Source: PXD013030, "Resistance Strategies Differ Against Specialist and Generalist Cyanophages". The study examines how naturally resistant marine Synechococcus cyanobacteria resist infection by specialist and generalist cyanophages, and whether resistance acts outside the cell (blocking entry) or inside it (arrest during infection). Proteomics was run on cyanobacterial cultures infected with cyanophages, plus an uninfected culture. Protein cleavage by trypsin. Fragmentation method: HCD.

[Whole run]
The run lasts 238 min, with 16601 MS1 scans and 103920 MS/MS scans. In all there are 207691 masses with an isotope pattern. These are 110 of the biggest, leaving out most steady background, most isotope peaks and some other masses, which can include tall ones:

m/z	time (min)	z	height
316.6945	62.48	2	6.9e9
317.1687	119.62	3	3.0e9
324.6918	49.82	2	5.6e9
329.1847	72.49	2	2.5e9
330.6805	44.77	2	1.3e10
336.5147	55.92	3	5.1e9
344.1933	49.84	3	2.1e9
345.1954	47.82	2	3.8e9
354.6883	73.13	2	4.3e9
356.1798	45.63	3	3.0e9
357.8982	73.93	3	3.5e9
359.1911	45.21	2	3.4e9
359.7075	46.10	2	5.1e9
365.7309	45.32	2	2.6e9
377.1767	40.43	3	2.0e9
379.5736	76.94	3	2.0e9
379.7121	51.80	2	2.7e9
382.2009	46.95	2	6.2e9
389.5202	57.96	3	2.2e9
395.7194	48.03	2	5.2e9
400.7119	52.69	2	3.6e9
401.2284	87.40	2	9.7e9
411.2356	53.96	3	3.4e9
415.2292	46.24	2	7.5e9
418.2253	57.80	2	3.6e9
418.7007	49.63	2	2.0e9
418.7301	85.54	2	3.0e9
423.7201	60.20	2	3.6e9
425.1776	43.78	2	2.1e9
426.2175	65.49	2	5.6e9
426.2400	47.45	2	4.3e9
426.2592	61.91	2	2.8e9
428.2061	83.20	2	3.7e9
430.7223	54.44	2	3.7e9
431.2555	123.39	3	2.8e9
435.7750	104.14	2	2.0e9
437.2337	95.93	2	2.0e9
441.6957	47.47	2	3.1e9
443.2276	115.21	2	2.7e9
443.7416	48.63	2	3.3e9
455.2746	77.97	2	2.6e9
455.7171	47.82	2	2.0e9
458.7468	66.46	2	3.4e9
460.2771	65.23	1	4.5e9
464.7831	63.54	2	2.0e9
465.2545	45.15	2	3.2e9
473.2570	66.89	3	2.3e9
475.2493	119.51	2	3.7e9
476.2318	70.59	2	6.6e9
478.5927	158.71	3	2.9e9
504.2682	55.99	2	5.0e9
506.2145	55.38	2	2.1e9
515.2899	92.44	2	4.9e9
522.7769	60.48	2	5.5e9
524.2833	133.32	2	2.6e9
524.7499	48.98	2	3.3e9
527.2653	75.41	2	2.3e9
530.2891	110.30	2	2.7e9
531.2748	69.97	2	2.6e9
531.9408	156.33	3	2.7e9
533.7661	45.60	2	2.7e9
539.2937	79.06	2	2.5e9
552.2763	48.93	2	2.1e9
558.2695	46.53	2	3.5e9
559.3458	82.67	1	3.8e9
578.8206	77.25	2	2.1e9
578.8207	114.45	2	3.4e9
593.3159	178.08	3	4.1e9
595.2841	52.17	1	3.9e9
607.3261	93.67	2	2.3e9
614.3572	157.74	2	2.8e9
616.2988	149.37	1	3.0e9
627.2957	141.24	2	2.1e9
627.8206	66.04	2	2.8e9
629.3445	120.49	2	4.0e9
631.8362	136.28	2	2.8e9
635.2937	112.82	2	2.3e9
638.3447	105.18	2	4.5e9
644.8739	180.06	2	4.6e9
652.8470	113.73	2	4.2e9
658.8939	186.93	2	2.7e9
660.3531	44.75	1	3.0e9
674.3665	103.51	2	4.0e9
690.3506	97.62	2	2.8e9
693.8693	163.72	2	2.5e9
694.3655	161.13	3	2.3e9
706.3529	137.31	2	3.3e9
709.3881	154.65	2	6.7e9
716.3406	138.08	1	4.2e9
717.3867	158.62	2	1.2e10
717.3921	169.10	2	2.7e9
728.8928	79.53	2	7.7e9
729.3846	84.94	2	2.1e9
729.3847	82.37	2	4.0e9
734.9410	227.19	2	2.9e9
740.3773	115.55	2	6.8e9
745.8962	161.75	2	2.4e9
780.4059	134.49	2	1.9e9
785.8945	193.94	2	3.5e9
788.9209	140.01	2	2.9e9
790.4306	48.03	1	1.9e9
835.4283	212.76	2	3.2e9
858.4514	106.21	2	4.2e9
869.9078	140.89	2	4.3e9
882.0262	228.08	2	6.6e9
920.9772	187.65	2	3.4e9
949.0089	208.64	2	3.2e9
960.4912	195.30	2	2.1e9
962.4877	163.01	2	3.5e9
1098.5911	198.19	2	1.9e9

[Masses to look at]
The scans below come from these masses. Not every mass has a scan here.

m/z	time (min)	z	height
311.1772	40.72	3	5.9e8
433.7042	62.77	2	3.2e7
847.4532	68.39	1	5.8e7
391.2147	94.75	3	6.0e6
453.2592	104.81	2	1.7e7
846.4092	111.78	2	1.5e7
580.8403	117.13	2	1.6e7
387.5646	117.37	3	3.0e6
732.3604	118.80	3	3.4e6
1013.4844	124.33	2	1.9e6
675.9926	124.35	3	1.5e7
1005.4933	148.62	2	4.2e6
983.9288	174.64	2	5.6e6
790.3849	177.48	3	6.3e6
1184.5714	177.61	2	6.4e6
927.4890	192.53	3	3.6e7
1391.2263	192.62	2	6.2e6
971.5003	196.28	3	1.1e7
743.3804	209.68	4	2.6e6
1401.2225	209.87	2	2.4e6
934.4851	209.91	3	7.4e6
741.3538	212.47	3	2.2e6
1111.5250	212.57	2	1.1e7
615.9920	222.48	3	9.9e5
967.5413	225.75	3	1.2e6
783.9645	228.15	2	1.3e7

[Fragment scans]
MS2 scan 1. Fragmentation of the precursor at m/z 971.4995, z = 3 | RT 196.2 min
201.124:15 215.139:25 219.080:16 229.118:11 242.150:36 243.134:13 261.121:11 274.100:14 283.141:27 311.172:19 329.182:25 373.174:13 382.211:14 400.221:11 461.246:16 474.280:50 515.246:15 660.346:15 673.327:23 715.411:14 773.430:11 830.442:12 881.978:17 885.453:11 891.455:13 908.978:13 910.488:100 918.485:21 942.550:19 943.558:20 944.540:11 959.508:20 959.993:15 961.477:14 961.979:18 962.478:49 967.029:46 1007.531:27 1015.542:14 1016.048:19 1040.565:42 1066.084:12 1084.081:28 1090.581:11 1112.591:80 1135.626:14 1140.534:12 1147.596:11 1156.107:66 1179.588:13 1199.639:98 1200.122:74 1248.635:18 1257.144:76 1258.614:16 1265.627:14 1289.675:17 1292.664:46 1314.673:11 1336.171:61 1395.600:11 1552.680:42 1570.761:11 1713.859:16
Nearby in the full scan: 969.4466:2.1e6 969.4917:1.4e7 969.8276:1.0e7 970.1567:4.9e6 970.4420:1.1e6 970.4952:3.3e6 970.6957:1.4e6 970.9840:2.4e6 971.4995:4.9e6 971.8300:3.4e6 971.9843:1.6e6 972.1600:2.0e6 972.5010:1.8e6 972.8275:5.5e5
Peak labels: 474.280 is y4 | 660.346 is y6 | 773.430 is y7 | 1007.531 is y9 | 1135.626 is y10 | 881.978 is y17^2 | 910.488 is y18^2 | 967.029 is y19^2 | 1040.565 is y20^2 | 1084.081 is y21^2 | 1112.591 is y22^2 | 1156.107 is y23^2 | 1257.144 is y25^2 | 1292.664 is y26^2 | 1336.171 is y27^2 | 242.150 is b3 | 329.182 is b4 | 400.221 is b5 | 515.246 is b6 | 1147.596 is y23-NH3^2 | 311.172 is b4-H2O | 382.211 is b5-H2O | 201.124 is int. SL | 215.139 is int. EL-CO | 243.134 is int. EL | 373.174 is int. VSAD
Top hit: AAVSADSSGSFIGGGELASLKSFIADGNKR (prob. 0.99)

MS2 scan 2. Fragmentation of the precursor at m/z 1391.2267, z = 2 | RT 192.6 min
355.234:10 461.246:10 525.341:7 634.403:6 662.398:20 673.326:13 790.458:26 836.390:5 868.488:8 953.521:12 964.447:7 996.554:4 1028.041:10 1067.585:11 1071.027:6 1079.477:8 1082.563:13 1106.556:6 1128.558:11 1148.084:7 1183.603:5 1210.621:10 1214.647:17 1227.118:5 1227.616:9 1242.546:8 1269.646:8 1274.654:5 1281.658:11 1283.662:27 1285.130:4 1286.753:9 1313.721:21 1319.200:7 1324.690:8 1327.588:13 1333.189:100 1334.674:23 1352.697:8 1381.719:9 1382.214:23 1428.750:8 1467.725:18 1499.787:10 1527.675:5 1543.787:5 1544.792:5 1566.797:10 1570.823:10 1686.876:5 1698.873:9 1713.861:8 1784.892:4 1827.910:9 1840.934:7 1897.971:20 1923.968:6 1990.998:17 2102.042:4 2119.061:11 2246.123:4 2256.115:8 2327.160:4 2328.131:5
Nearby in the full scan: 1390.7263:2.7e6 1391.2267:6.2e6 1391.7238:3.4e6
Peak labels: 868.488 is y8 | 996.554 is y9 | 1067.585 is y10 | 1214.647 is y11 | 1313.721 is y12 | 1428.750 is y13 | 1499.787 is y14 | 1570.823 is y15 | 1698.873 is y16 | 1827.910 is y17 | 1990.998 is y18 | 2119.061 is y19 | 2256.115 is y20 | 1128.558 is y20^2 | 2327.160 is y21 | 355.234 is b3 | 525.341 is b5 | 662.398 is b6 | 790.458 is b7 | 953.521 is b8 | 1082.563 is b9 | 1210.621 is b10 | 1281.658 is b11 | 1352.697 is b12 | 1467.725 is b13 | 1566.797 is b14 | 1713.861 is b15 | 1784.892 is b16 | 1148.084 is b20^2 | 1183.603 is b21^2 | 1227.118 is b22^2 | 1283.662 is b23^2 | 1333.189 is b24^2 | 1334.674 is b12-H2O | 1274.654 is b23-H2O^2 | 1324.690 is b24-NH3^2 | 634.403 is a6 | 1381.719 is p-H2O^2 | 1382.214 is p-NH3^2 | 1227.616 is b22^2 M+1
Top hit: LLQVAHQYEQAADVFAQRPEASLVP via the M+1 peak (prob. 0.99)

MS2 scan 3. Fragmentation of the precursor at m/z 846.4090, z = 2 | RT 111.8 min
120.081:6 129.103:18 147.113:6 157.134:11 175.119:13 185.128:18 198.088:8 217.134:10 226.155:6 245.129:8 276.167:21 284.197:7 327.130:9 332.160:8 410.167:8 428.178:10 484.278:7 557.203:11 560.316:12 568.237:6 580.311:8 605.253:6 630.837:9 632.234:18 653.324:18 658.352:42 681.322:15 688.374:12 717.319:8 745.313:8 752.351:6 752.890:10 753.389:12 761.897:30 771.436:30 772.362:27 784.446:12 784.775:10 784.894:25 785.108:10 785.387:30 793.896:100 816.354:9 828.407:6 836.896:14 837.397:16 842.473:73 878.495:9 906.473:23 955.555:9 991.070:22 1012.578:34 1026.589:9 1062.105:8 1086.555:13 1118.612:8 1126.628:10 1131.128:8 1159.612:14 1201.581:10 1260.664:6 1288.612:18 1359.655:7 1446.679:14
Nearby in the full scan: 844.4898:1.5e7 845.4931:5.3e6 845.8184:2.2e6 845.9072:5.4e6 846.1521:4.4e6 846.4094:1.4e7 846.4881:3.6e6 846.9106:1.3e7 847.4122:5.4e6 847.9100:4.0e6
Peak labels: none
Top hit: no confident match

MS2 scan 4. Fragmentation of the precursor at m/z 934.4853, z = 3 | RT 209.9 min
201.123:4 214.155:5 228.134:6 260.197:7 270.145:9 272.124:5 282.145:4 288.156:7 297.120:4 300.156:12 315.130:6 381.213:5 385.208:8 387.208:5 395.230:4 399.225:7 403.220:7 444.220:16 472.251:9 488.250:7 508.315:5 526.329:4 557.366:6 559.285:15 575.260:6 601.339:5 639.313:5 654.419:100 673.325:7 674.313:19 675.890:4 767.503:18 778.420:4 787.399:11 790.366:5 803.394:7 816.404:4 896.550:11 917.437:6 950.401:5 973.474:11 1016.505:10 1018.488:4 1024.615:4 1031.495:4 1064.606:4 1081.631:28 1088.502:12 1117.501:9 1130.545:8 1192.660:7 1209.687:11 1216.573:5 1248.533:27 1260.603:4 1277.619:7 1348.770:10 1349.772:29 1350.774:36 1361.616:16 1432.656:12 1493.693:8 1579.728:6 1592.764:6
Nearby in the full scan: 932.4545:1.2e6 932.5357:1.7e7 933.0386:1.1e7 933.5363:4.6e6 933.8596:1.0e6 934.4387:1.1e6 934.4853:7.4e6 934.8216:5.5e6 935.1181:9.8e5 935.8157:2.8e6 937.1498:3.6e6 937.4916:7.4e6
Peak labels: 260.197 is y2 | 557.366 is y5 | 654.419 is y6 | 767.503 is y7 | 896.550 is y8 | 1024.615 is y9 | 1081.631 is y10 | 1209.687 is y11 | 300.156 is b3 | 399.225 is b4 | 803.394 is b7 | 917.437 is b9 | 1016.505 is b10 | 1130.545 is b11 | 1277.619 is b12 | 1493.693 is b14 | 1592.764 is b15 | 1064.606 is y10-NH3 | 1192.660 is y11-NH3 | 282.145 is b3-H2O | 381.213 is b4-H2O | 201.123 is int. SI | 228.134 is int. VQ | 297.120 is int. EQG-H2O | 315.130 is int. EQG | 395.230 is int. LPPS | 508.315 is int. PPSIL
Top hit: EGLVFEQGGVNFSEVQGQELPPSILK (prob. 0.99)

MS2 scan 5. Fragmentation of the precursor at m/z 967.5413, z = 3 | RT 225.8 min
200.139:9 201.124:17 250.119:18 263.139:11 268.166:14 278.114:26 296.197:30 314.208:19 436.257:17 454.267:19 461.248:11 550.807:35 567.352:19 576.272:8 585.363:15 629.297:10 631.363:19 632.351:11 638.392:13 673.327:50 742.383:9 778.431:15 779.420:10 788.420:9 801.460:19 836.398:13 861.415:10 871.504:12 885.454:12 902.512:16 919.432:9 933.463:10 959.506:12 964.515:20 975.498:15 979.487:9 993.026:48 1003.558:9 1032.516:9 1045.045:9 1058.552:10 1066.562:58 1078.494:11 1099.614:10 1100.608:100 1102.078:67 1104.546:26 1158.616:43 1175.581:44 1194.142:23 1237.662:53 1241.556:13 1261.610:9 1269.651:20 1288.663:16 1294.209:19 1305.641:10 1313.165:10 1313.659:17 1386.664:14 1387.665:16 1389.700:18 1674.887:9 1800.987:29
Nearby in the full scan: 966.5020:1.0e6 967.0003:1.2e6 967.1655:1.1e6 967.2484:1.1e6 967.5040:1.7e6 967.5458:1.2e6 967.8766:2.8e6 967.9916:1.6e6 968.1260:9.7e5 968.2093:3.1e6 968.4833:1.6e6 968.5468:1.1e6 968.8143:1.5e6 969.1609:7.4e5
Peak labels: 801.460 is y8 | 902.512 is y9 | 1003.558 is y10 | 1100.608 is y11 | 550.807 is y11^2 | 778.431 is y15^2 | 964.515 is y19^2 | 993.026 is y20^2 | 1066.562 is y21^2 | 1102.078 is y22^2 | 1158.616 is y23^2 | 1194.142 is y24^2 | 1237.662 is y25^2 | 1294.209 is y26^2 | 201.124 is b2 | 314.208 is b3 | 585.363 is b6 | 1800.987 is b18 | 296.197 is b3-H2O | 567.352 is b6-H2O
Top hit: ISILSALAFGGTVDRDALPTTGISALQGR (prob. 0.90)

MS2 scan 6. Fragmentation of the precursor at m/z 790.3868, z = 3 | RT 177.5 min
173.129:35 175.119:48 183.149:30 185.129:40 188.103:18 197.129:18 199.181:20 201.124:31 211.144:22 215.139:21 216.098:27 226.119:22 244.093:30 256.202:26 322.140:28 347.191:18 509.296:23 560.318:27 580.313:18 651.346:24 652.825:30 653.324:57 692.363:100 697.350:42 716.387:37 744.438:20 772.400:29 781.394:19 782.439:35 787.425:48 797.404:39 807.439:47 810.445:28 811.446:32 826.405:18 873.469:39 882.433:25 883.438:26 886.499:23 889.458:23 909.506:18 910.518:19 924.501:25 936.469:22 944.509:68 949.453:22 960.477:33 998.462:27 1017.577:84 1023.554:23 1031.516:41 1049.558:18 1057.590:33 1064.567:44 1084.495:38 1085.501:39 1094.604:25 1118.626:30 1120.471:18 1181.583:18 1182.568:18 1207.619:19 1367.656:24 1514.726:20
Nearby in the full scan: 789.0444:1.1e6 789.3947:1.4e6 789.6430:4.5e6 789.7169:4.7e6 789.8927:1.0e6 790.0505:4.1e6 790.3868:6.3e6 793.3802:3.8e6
Peak labels: 580.313 is y6 | 651.346 is y7 | 807.439 is y9 | 1017.577 is y11 | 509.296 is y11^2 | 1118.626 is y12 | 201.124 is y2-NH3
Top hit: ADAM(+15.99)VC(+57.02)GGAESAITPLGVAGFASAK via the M+2 peak (prob. 0.60)

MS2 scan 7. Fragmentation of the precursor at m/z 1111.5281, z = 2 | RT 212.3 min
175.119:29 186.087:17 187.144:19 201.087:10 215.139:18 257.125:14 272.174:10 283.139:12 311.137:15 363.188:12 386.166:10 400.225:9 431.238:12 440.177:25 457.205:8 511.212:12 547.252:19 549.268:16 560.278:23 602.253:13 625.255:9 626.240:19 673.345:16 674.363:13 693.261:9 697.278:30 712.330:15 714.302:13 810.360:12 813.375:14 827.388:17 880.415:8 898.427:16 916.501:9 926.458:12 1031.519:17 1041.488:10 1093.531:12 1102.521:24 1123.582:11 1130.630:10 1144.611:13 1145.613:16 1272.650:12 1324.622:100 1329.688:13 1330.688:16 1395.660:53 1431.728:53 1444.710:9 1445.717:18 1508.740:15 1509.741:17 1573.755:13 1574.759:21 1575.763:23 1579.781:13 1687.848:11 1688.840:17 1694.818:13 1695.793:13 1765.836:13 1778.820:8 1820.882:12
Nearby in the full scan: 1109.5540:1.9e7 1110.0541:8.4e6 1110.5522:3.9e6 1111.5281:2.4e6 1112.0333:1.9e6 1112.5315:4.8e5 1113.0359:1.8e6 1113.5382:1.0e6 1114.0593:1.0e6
Peak labels: 363.188 is y3 | 549.268 is y4 | 712.330 is y5 | 813.375 is y6 | 926.458 is y7 | 1041.488 is y8 | 1324.622 is y10 | 1395.660 is y11 | 1508.740 is y12 | 1579.781 is y13 | 1694.818 is y14 | 1765.836 is y15 | 186.087 is b2 | 257.125 is b3 | 457.205 is b5 | 714.302 is b8 | 827.388 is b9 | 898.427 is b10 | 311.137 is b4-NH3 | 440.177 is b5-NH3 | 511.212 is b6-NH3 | 625.255 is b7-H2O | 626.240 is b7-NH3 | 697.278 is b8-NH3 | 810.360 is b9-NH3 | 880.415 is b10-H2O | 1102.521 is p-H2O^2 | 187.144 is int. IT-CO | 201.087 is int. AE | 215.139 is int. IT | 1509.741 is y12 M+1
Top hit: QGAAEADALAPWDITYWSEK (prob. 0.99)

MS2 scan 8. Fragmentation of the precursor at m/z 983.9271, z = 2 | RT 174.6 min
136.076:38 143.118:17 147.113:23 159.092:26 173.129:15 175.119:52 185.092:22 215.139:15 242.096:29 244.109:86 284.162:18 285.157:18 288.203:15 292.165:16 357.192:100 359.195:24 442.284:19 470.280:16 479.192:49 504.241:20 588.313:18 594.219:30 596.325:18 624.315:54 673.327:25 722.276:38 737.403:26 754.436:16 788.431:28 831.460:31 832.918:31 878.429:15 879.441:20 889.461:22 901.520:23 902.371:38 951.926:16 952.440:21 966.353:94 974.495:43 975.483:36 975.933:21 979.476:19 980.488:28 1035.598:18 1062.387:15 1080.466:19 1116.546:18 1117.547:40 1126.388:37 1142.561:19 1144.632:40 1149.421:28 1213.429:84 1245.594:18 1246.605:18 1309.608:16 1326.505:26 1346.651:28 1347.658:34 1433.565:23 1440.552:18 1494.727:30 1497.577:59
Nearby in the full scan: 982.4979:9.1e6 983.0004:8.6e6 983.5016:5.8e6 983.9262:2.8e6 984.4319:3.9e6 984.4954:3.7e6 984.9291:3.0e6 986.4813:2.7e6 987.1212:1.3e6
Peak labels: 147.113 is y1 | 479.192 is y4 | 594.219 is y5 | 722.276 is y7 | 966.353 is y9 | 1126.388 is y10 | 1213.429 is y11 | 1326.505 is y12 | 1440.552 is y13 | 1497.577 is y14 | 244.109 is b2 | 357.192 is b3 | 470.280 is b4 | 1245.594 is b11 | 902.371 is y9-CH4SO | 624.315 is b6-NH3 | 737.403 is b7-NH3 | 442.284 is a4 | 951.926 is p-CH4SO^2 | 285.157 is int. LGN | 159.092 is immonium W | 1246.605 is b11 M+1
Top hit: WGLLGNLSC(+57.02)PM(+15.99)GADGC(+57.02)DK (prob. 0.99)

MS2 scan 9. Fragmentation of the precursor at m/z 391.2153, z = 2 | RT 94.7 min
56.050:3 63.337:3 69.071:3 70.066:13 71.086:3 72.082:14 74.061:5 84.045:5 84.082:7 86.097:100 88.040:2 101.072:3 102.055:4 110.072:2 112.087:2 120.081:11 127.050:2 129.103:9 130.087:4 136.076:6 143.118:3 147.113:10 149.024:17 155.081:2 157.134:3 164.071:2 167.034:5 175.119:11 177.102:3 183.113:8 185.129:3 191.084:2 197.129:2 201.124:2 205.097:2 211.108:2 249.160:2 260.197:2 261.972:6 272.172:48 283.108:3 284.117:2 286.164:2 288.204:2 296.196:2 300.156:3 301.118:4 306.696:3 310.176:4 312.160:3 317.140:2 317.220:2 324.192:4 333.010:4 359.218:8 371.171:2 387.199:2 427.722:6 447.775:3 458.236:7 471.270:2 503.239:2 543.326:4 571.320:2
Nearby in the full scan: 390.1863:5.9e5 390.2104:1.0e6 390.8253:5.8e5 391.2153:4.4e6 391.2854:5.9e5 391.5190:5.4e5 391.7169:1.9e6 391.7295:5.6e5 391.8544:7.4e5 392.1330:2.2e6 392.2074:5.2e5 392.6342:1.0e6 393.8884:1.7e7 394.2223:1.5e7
Peak labels: 175.119 is y1 | 272.172 is y2 | 387.199 is y3 | 458.236 is y4 | 571.320 is y5 | 286.164 is y5^2 | 211.108 is b2 | 324.192 is b3 | 84.045 is a1 | 183.113 is a2 | 296.196 is a3 | 157.134 is int. IA-CO | 185.129 is int. IA | 300.156 is int. IAD | 70.066 is immonium P | 72.082 is immonium V | 86.097 is immonium L/I | 88.040 is immonium D | 101.072 is immonium Q | 112.087 is immonium R-NH3
Top hit: (-17.03)-QVIADPR (prob. 0.95)

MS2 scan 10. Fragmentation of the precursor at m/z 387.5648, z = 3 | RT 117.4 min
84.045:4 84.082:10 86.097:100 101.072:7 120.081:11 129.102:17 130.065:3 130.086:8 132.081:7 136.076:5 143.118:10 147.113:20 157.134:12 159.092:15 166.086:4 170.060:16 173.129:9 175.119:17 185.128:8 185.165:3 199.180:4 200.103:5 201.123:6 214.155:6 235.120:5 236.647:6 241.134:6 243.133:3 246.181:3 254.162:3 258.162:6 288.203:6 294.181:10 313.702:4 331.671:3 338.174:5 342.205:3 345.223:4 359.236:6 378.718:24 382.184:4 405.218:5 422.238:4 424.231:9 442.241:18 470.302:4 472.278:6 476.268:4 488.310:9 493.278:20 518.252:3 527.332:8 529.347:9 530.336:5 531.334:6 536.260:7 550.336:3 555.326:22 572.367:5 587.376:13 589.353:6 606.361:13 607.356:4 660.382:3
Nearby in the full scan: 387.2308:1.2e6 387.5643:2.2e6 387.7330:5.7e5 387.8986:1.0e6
Peak labels: 147.113 is y1 | 294.181 is y2 | 422.238 is y3 | 493.278 is y4 | 606.361 is y5 | 254.162 is b2 | 442.241 is b4 | 555.326 is b5 | 129.102 is y1-H2O | 130.086 is y1-NH3 | 405.218 is y3-NH3 | 424.231 is b4-H2O | 527.332 is a5 | 157.134 is int. LA-CO | 173.129 is int. SL-CO | 185.128 is int. LA | 200.103 is int. AQ | 201.123 is int. SL | 84.045 is immonium Q-NH3 | 84.082 is immonium K-NH3 | 86.097 is immonium L/I | 101.072 is immonium Q | 120.081 is immonium F
Top hit: RPTSLLAQFK (prob. 0.99)

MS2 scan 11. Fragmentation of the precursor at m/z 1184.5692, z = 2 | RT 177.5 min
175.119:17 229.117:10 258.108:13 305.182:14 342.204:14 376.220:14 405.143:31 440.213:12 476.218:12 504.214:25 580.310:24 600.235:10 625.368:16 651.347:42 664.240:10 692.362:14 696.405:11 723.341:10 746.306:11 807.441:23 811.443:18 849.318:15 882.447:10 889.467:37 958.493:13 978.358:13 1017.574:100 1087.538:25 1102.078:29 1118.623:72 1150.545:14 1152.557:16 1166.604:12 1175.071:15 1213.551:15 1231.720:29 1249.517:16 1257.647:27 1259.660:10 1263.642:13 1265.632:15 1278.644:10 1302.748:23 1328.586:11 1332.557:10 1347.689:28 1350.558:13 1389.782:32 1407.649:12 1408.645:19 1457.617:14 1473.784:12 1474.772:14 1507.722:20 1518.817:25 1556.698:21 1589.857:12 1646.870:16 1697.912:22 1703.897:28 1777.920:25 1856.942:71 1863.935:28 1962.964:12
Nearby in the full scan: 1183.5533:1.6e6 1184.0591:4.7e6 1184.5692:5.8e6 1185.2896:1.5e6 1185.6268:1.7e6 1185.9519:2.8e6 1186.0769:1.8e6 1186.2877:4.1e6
Peak labels: 305.182 is y3 | 376.220 is y4 | 580.310 is y6 | 651.347 is y7 | 807.441 is y9 | 1017.574 is y11 | 1118.623 is y12 | 1231.720 is y13 | 1302.748 is y14 | 1389.782 is y15 | 1518.817 is y16 | 1589.857 is y17 | 1646.870 is y18 | 1703.897 is y19 | 1863.935 is y20 | 258.108 is b3 | 405.143 is b4 | 504.214 is b5 | 664.240 is b6 | 849.318 is b9 | 978.358 is b10 | 1249.517 is b13 | 1350.558 is b14 | 440.213 is b5-CH4SO | 1332.557 is b14-H2O | 476.218 is a5 | 1175.071 is p-H2O^2
Top hit: ADAM(+15.99)VC(+57.02)GGAESAITPLGVAGFASAK via the M+1 peak (prob. 0.99)

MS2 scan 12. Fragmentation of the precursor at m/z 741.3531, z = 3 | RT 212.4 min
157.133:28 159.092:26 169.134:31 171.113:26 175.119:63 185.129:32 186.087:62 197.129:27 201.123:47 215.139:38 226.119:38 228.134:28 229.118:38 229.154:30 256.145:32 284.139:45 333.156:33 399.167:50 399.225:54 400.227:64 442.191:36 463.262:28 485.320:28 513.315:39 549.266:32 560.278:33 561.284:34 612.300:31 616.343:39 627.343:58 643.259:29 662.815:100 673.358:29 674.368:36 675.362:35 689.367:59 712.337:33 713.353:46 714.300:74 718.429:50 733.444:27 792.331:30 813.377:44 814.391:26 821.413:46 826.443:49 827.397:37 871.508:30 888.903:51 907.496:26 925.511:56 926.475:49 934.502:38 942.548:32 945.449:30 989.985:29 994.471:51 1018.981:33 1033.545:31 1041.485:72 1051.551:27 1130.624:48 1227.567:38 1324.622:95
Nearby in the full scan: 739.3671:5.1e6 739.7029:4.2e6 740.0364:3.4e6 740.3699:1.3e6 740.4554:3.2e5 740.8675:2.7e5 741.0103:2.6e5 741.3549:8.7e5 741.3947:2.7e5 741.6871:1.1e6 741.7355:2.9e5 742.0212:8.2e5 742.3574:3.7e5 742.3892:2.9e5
Same neutral mass as scan 7, at another charge and at about the same time. The peaks in common include scan 7's b2, b8, b9, y4, y5, y6, y8 and y10.
Peak labels: 549.266 is y4 | 712.337 is y5 | 813.377 is y6 | 1041.485 is y8 | 1227.567 is y9 | 1324.622 is y10 | 662.815 is y10^2 | 1018.981 is y18^2 | 186.087 is b2 | 643.259 is b7 | 714.300 is b8 | 827.397 is b9 | 399.167 is int. PWD | 159.092 is immonium W
Top hit: QGAAEADALAPWDITYWSEK (prob. 0.98)

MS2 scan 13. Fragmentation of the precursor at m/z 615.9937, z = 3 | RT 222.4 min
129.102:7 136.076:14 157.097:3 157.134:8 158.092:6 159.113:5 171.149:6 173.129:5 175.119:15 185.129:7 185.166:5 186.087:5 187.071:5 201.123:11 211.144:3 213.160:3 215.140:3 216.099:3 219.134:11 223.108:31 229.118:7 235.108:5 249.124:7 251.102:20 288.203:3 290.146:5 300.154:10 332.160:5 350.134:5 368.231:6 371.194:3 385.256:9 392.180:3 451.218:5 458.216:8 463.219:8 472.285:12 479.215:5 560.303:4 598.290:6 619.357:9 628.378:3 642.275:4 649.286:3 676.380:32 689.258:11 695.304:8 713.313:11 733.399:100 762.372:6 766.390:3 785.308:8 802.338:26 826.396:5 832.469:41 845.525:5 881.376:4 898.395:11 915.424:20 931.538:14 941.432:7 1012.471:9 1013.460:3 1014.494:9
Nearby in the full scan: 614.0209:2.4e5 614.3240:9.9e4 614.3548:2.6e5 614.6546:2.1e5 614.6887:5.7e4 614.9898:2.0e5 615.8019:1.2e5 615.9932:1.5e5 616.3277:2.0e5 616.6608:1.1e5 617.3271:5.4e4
Peak labels: 175.119 is y1 | 288.203 is y2 | 385.256 is y3 | 472.285 is y4 | 619.357 is y5 | 676.380 is y6 | 733.399 is y7 | 832.469 is y8 | 931.538 is y9 | 186.087 is b2 | 689.258 is b6 | 802.338 is b7 | 915.424 is b8 | 1014.494 is b9 | 368.231 is y3-NH3 | 785.308 is b7-NH3 | 898.395 is b8-NH3 | 158.092 is a2 | 129.102 is int. VG-CO | 157.097 is int. VG | 185.166 is int. LV-CO | 201.123 is int. VE-CO | 211.144 is int. PL | 213.160 is int. LV | 229.118 is int. VE | 235.108 is int. FS | 332.160 is int. FSP
Top hit: NAC(+57.02)DVELLVVGGFSPLR (prob. 0.90)

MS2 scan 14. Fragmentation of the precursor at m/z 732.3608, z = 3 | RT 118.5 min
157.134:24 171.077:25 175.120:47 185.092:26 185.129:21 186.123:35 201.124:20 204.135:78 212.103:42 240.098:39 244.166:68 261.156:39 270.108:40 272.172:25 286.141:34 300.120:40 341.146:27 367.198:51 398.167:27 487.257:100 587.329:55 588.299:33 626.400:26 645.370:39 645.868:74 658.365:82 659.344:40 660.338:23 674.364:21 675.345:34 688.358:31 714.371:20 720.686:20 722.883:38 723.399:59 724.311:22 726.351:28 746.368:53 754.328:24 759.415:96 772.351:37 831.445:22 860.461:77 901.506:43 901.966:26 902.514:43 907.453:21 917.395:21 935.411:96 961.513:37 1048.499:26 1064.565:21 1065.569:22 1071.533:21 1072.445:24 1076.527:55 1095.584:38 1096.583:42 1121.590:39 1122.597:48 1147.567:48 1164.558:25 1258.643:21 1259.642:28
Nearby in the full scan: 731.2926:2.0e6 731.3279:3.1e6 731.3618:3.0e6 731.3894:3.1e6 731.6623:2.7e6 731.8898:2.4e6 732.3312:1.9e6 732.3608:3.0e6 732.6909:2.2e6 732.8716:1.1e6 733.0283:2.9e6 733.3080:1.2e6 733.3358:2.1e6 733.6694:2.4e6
Peak labels: 175.120 is y1 | 587.329 is y5 | 658.365 is y6 | 759.415 is y7 | 860.461 is y8 | 961.513 is y9 | 1076.527 is y10 | 1147.567 is y11 | 772.351 is b8 | 935.411 is b9 | 1048.499 is b10 | 398.167 is b4-H2O | 917.395 is b9-H2O | 726.351 is p-H2O^3 | 286.141 is int. PTS
Top hit: DDGKAPTSYIADTTTANAQVR (prob. 0.99)

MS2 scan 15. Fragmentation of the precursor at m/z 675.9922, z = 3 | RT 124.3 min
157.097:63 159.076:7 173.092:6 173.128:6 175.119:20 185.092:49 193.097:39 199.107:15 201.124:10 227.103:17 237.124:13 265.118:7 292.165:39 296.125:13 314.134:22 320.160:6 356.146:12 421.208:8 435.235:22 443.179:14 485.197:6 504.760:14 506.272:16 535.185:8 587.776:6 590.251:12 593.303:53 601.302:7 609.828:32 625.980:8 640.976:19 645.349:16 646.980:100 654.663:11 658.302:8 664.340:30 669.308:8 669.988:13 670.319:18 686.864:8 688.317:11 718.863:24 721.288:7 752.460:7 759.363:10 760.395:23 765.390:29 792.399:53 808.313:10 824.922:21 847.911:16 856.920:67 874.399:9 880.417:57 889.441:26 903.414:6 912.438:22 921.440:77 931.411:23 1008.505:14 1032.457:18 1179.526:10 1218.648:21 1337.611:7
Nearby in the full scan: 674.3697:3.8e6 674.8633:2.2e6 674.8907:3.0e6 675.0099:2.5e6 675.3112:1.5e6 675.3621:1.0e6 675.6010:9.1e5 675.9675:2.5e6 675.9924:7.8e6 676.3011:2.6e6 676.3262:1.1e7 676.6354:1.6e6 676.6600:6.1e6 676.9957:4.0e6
Peak labels: 175.119 is y1 | 435.235 is y3 | 506.272 is y4 | 593.303 is y5 | 664.340 is y6 | 765.390 is y7 | 880.417 is y8 | 1008.505 is y9 | 504.760 is y9^2 | 1218.648 is y11 | 609.828 is y11^2 | 645.349 is y12^2 | 718.863 is y13^2 | 792.399 is y14^2 | 856.920 is y15^2 | 921.440 is y16^2 | 646.980 is y17^3 | 185.092 is b2 | 314.134 is b3 | 443.179 is b4 | 590.251 is b5 | 808.313 is b7 | 686.864 is y13-CH4SO^2 | 760.395 is y14-CH4SO^2 | 824.922 is y15-CH4SO^2 | 847.911 is y15-H2O^2 | 889.441 is y16-CH4SO^2 | 912.438 is y16-H2O^2 | 296.125 is b3-H2O | 157.097 is a2 | 654.663 is p-CH4SO^3 | 669.988 is p-H2O^3 | 670.319 is p-NH3^3 | 159.076 is int. AS | 173.092 is int. TA | 199.107 is int. PE-CO | 227.103 is int. PE | 356.146 is int. PEE | 721.288 is int. PEEFM(+15.99)A
Top hit: SPEEFM(+15.99)APLKDTASAPYR (prob. 0.99)

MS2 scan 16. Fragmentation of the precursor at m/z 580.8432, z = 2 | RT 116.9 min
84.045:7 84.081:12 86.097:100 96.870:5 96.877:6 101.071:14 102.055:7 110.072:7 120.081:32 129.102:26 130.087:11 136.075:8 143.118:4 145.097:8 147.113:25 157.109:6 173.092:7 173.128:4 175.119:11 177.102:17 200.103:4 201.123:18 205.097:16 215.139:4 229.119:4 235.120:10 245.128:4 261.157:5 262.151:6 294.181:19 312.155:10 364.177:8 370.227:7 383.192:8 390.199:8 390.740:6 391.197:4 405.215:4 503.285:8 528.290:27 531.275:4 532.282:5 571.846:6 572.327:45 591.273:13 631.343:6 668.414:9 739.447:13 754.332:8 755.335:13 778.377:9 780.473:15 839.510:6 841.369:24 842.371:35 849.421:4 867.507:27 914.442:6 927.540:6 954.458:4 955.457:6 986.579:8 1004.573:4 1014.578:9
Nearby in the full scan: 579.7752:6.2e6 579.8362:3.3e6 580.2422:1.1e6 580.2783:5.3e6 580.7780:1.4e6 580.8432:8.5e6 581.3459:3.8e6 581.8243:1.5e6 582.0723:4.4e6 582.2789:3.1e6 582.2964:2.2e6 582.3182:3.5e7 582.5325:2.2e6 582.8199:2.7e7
Peak labels: 147.113 is y1 | 294.181 is y2 | 1004.573 is y9 | 668.414 is b6 | 739.447 is b7 | 370.227 is b7^2 | 867.507 is b8 | 1014.578 is b9 | 129.102 is y1-H2O | 130.087 is y1-NH3 | 405.215 is y3-NH3 | 986.579 is y9-H2O | 839.510 is a8 | 571.846 is p-H2O^2 | 572.327 is p-NH3^2 | 173.128 is int. SL-CO | 200.103 is int. AQ | 201.123 is int. SL | 84.045 is immonium Q-NH3 | 84.081 is immonium K-NH3 | 86.097 is immonium L/I | 101.071 is immonium Q | 120.081 is immonium F
Top hit: RPTSLLAQFK (prob. 0.99)

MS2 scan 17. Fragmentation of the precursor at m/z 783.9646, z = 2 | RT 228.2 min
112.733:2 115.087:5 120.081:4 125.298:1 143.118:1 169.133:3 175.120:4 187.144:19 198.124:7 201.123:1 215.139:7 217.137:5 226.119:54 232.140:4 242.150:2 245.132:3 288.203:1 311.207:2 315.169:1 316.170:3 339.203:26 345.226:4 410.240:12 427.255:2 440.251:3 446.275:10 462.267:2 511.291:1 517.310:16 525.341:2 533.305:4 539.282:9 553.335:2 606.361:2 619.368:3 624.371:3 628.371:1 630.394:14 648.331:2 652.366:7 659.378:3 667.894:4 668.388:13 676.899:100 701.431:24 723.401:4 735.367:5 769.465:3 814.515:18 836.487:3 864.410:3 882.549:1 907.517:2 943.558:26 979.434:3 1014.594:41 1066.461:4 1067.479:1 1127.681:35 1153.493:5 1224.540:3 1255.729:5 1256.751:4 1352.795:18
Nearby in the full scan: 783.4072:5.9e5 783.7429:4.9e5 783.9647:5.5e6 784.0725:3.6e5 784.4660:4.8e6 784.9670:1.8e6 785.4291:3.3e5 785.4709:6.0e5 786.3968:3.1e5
Peak labels: 175.120 is y1 | 232.140 is y2 | 345.226 is y3 | 446.275 is y4 | 517.310 is y5 | 630.394 is y6 | 701.431 is y7 | 814.515 is y8 | 943.558 is y9 | 1014.594 is y10 | 1127.681 is y11 | 1255.729 is y12 | 628.371 is y12^2 | 1352.795 is y13 | 676.899 is y13^2 | 215.139 is b2 | 440.251 is b4 | 553.335 is b5 | 624.371 is b6 | 619.368 is y12-H2O^2 | 667.894 is y13-H2O^2 | 668.388 is y13-NH3^2 | 606.361 is b6-H2O | 187.144 is a2 | 525.341 is a5 | 198.124 is int. PQ-CO | 226.119 is int. PQ | 242.150 is int. QL | 339.203 is int. LPQ | 410.240 is int. PQLA | 427.255 is int. LAEL | 539.282 is int. PQLAE | 652.366 is int. PQLAEL
Top hit: TLPQLAELALATLGR (prob. 0.99)
Likely also present: LMAVGLLALLEASSDESDASSLR [z=3] - 245.132 is b2 | 288.203 is y2 | 316.170 is b3 | 462.267 is y4 | 533.305 is y5 | 648.331 is y6 | 735.367 is y7 | 769.465 is b8 | 864.410 is y8 | 882.549 is b9 | 979.434 is y9 | 1066.461 is y10 | 1153.493 is y11 | 1224.540 is y12

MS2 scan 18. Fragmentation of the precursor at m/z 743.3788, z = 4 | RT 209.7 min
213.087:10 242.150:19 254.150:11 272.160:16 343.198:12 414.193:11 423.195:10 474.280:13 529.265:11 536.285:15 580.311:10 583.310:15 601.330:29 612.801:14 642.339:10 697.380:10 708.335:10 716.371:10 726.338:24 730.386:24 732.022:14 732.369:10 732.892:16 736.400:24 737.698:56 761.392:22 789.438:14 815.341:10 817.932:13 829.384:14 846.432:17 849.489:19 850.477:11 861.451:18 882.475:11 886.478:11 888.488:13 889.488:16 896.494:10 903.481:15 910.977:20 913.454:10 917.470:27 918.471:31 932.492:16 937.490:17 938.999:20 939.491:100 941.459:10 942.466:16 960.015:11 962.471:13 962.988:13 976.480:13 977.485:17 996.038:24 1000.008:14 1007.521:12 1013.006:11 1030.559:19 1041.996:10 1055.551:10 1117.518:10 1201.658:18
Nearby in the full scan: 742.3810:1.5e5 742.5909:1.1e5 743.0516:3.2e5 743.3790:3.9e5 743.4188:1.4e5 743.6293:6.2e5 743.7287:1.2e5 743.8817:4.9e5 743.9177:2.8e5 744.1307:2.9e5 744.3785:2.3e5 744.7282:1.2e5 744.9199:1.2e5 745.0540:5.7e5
Peak labels: 474.280 is y4 | 1007.521 is y9 | 697.380 is y12^2 | 732.892 is y13^2 | 789.438 is y14^2 | 882.475 is y16^2 | 910.977 is y17^2 | 939.491 is y18^2 | 996.038 is y19^2 | 761.392 is y22^3 | 242.150 is b3 | 642.339 is y6-H2O | 903.481 is y8-NH3 | 815.341 is b10-H2O | 254.150 is int. LAS-H2O | 272.160 is int. LAS
Top hit: AAVSADSSGSFIGGGELASLK(+58.01)SFIADGNKR (prob. 0.40)

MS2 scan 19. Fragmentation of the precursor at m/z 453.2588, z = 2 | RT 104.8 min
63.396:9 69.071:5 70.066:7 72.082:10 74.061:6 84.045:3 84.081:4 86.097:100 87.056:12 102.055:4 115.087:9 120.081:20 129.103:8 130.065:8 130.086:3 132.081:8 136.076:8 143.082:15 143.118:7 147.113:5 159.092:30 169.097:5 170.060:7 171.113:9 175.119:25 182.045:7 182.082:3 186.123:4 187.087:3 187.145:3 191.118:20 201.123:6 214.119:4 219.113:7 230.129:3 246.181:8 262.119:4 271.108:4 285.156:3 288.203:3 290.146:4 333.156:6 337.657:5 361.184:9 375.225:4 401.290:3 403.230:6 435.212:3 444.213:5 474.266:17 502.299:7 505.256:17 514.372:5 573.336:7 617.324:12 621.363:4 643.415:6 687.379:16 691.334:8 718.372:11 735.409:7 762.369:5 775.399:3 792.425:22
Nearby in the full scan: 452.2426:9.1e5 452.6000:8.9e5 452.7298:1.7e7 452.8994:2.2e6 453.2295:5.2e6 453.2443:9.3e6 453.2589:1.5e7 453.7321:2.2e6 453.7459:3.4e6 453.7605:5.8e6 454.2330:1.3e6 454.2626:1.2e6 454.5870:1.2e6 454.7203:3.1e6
Peak labels: 147.113 is y1 | 246.181 is y2 | 375.225 is y3 | 621.363 is y5 | 735.409 is y6 | 792.425 is y7 | 171.113 is b2 | 285.156 is b3 | 129.103 is y1-H2O | 130.086 is y1-NH3 | 718.372 is y6-NH3 | 775.399 is y7-NH3 | 143.118 is a2 | 361.184 is int. NFV | 72.082 is immonium V | 84.045 is immonium E-H2O | 84.081 is immonium K-NH3 | 86.097 is immonium L/I | 87.056 is immonium N | 102.055 is immonium E | 120.081 is immonium F
Top hit: IGNFVEVK (prob. 0.99)

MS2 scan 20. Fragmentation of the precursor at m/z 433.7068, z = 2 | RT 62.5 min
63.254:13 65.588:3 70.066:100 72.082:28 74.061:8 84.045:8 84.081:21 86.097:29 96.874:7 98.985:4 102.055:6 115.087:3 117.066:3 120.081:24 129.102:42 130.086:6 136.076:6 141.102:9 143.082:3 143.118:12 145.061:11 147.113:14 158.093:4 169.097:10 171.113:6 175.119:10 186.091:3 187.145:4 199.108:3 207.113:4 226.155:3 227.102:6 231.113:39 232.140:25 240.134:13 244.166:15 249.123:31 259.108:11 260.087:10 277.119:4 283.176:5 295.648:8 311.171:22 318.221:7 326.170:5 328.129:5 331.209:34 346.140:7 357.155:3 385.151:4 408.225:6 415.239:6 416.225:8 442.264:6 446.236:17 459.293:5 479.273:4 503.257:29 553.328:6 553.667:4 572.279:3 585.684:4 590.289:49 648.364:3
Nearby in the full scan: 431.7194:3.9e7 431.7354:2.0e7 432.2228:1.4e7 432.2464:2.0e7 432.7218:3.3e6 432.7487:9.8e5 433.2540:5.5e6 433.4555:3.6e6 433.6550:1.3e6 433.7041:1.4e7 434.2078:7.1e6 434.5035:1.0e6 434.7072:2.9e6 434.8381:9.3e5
Peak labels: 175.119 is y1 | 232.140 is y2 | 331.209 is y3 | 446.236 is y4 | 503.257 is y5 | 590.289 is y6 | 295.648 is y6^2 | 277.119 is b2 | 158.093 is y1-NH3 | 572.279 is y6-H2O | 259.108 is b2-H2O | 346.140 is b3-H2O | 102.055 is a1 | 249.123 is a2 | 260.087 is int. SGD | 72.082 is immonium V | 84.045 is immonium E-H2O | 120.081 is immonium F
Top hit: EFSGDVGR (prob. 0.90)

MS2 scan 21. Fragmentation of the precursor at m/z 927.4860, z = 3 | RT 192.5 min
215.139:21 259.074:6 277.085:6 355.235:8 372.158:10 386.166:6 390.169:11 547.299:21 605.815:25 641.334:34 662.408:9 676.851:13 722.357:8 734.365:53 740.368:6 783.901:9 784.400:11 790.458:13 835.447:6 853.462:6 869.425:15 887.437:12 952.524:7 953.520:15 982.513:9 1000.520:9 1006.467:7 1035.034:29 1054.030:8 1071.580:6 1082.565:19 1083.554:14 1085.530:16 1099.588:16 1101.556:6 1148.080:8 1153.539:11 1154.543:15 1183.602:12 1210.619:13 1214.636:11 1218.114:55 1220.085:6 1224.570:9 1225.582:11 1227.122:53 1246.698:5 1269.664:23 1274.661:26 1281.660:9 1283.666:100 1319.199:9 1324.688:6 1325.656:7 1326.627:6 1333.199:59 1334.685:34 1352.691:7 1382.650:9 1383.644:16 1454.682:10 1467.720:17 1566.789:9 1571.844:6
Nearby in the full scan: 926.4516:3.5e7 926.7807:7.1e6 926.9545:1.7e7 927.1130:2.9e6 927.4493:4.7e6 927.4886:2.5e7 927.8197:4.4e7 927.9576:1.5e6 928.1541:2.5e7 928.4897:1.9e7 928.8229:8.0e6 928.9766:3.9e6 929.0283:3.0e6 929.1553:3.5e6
Peak labels: 215.139 is y2 | 355.235 is b3 | 662.408 is b6 | 790.458 is b7 | 953.520 is b8 | 1082.565 is b9 | 1210.619 is b10 | 605.815 is b10^2 | 1281.660 is b11 | 641.334 is b11^2 | 1352.691 is b12 | 676.851 is b12^2 | 1467.720 is b13 | 734.365 is b13^2 | 1566.789 is b14 | 783.901 is b14^2 | 1035.034 is b18^2 | 1083.554 is b19^2 | 1148.080 is b20^2 | 1183.602 is b21^2 | 1227.122 is b22^2 | 1283.666 is b23^2 | 1333.199 is b24^2 | 1325.656 is y24-NH3^2 | 1334.685 is b12-H2O | 1218.114 is b22-H2O^2 | 1274.661 is b23-H2O^2 | 1324.688 is b24-NH3^2 | 386.166 is int. QAAD | 784.400 is b14^2 M+1
Top hit: LLQVAHQYEQAADVFAQRPEASLVP (prob. 0.99)

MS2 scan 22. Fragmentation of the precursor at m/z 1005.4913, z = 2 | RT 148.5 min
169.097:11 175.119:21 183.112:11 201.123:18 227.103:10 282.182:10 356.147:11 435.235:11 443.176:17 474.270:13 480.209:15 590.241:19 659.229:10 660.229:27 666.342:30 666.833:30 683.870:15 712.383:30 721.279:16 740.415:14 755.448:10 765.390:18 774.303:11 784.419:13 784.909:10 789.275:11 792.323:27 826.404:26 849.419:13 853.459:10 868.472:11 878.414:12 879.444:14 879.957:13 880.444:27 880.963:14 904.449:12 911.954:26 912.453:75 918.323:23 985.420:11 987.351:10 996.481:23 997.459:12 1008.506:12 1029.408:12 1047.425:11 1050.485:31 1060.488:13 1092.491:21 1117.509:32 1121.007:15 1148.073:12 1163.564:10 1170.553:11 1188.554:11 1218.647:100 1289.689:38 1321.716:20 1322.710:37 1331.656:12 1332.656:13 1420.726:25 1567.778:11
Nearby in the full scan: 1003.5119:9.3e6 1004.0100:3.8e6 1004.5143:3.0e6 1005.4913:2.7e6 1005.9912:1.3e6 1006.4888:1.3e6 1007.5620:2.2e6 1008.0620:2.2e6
Relative to scan 15, this peptide measures about 15.99 Da lighter. Recurring here: that scan's b4, b5, y1, y3, y7, y9 and y11. Moved by the same mass: that scan's b7 to 792.323.
Peak labels: 175.119 is y1 | 435.235 is y3 | 765.390 is y7 | 1008.506 is y9 | 1218.647 is y11 | 1289.689 is y12 | 1420.726 is y13 | 1567.778 is y14 | 443.176 is b4 | 590.241 is b5 | 721.279 is b6 | 792.323 is b7 | 904.449 is y16-H2O^2 | 774.303 is b7-H2O | 996.481 is p-H2O^2 | 282.182 is int. APL | 356.147 is int. PEE
Top hit: SPEEFMAPLKDTASAPYR (prob. 0.90)

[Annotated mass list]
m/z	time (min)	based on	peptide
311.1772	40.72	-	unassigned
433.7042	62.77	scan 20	EFSGDVGR
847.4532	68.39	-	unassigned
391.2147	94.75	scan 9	(-17.03)-QVIADPR
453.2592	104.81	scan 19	IGNFVEVK
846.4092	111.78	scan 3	unassigned
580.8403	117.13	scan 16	RPTSLLAQFK
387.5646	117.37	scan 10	RPTSLLAQFK
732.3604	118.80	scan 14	DDGKAPTSYIADTTTANAQVR
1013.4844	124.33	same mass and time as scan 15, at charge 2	SPEEFM(+15.99)APLKDTASAPYR
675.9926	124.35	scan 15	SPEEFM(+15.99)APLKDTASAPYR
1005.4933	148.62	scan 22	SPEEFMAPLKDTASAPYR
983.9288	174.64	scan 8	WGLLGNLSC(+57.02)PM(+15.99)GADGC(+57.02)DK
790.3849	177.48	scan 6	ADAM(+15.99)VC(+57.02)GGAESAITPLGVAGFASAK via the M+2 peak (uncertain)
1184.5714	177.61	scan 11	ADAM(+15.99)VC(+57.02)GGAESAITPLGVAGFASAK via the M+1 peak
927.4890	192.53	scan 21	LLQVAHQYEQAADVFAQRPEASLVP
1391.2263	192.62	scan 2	LLQVAHQYEQAADVFAQRPEASLVP via the M+1 peak
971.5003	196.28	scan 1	AAVSADSSGSFIGGGELASLKSFIADGNKR
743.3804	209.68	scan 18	AAVSADSSGSFIGGGELASLK(+58.01)SFIADGNKR (only a guess)
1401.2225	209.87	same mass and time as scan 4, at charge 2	EGLVFEQGGVNFSEVQGQELPPSILK
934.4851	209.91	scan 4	EGLVFEQGGVNFSEVQGQELPPSILK
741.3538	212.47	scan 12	QGAAEADALAPWDITYWSEK
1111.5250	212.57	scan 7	QGAAEADALAPWDITYWSEK
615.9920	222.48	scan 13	NAC(+57.02)DVELLVVGGFSPLR
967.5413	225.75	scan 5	ISILSALAFGGTVDRDALPTTGISALQGR
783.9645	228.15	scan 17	TLPQLAELALATLGR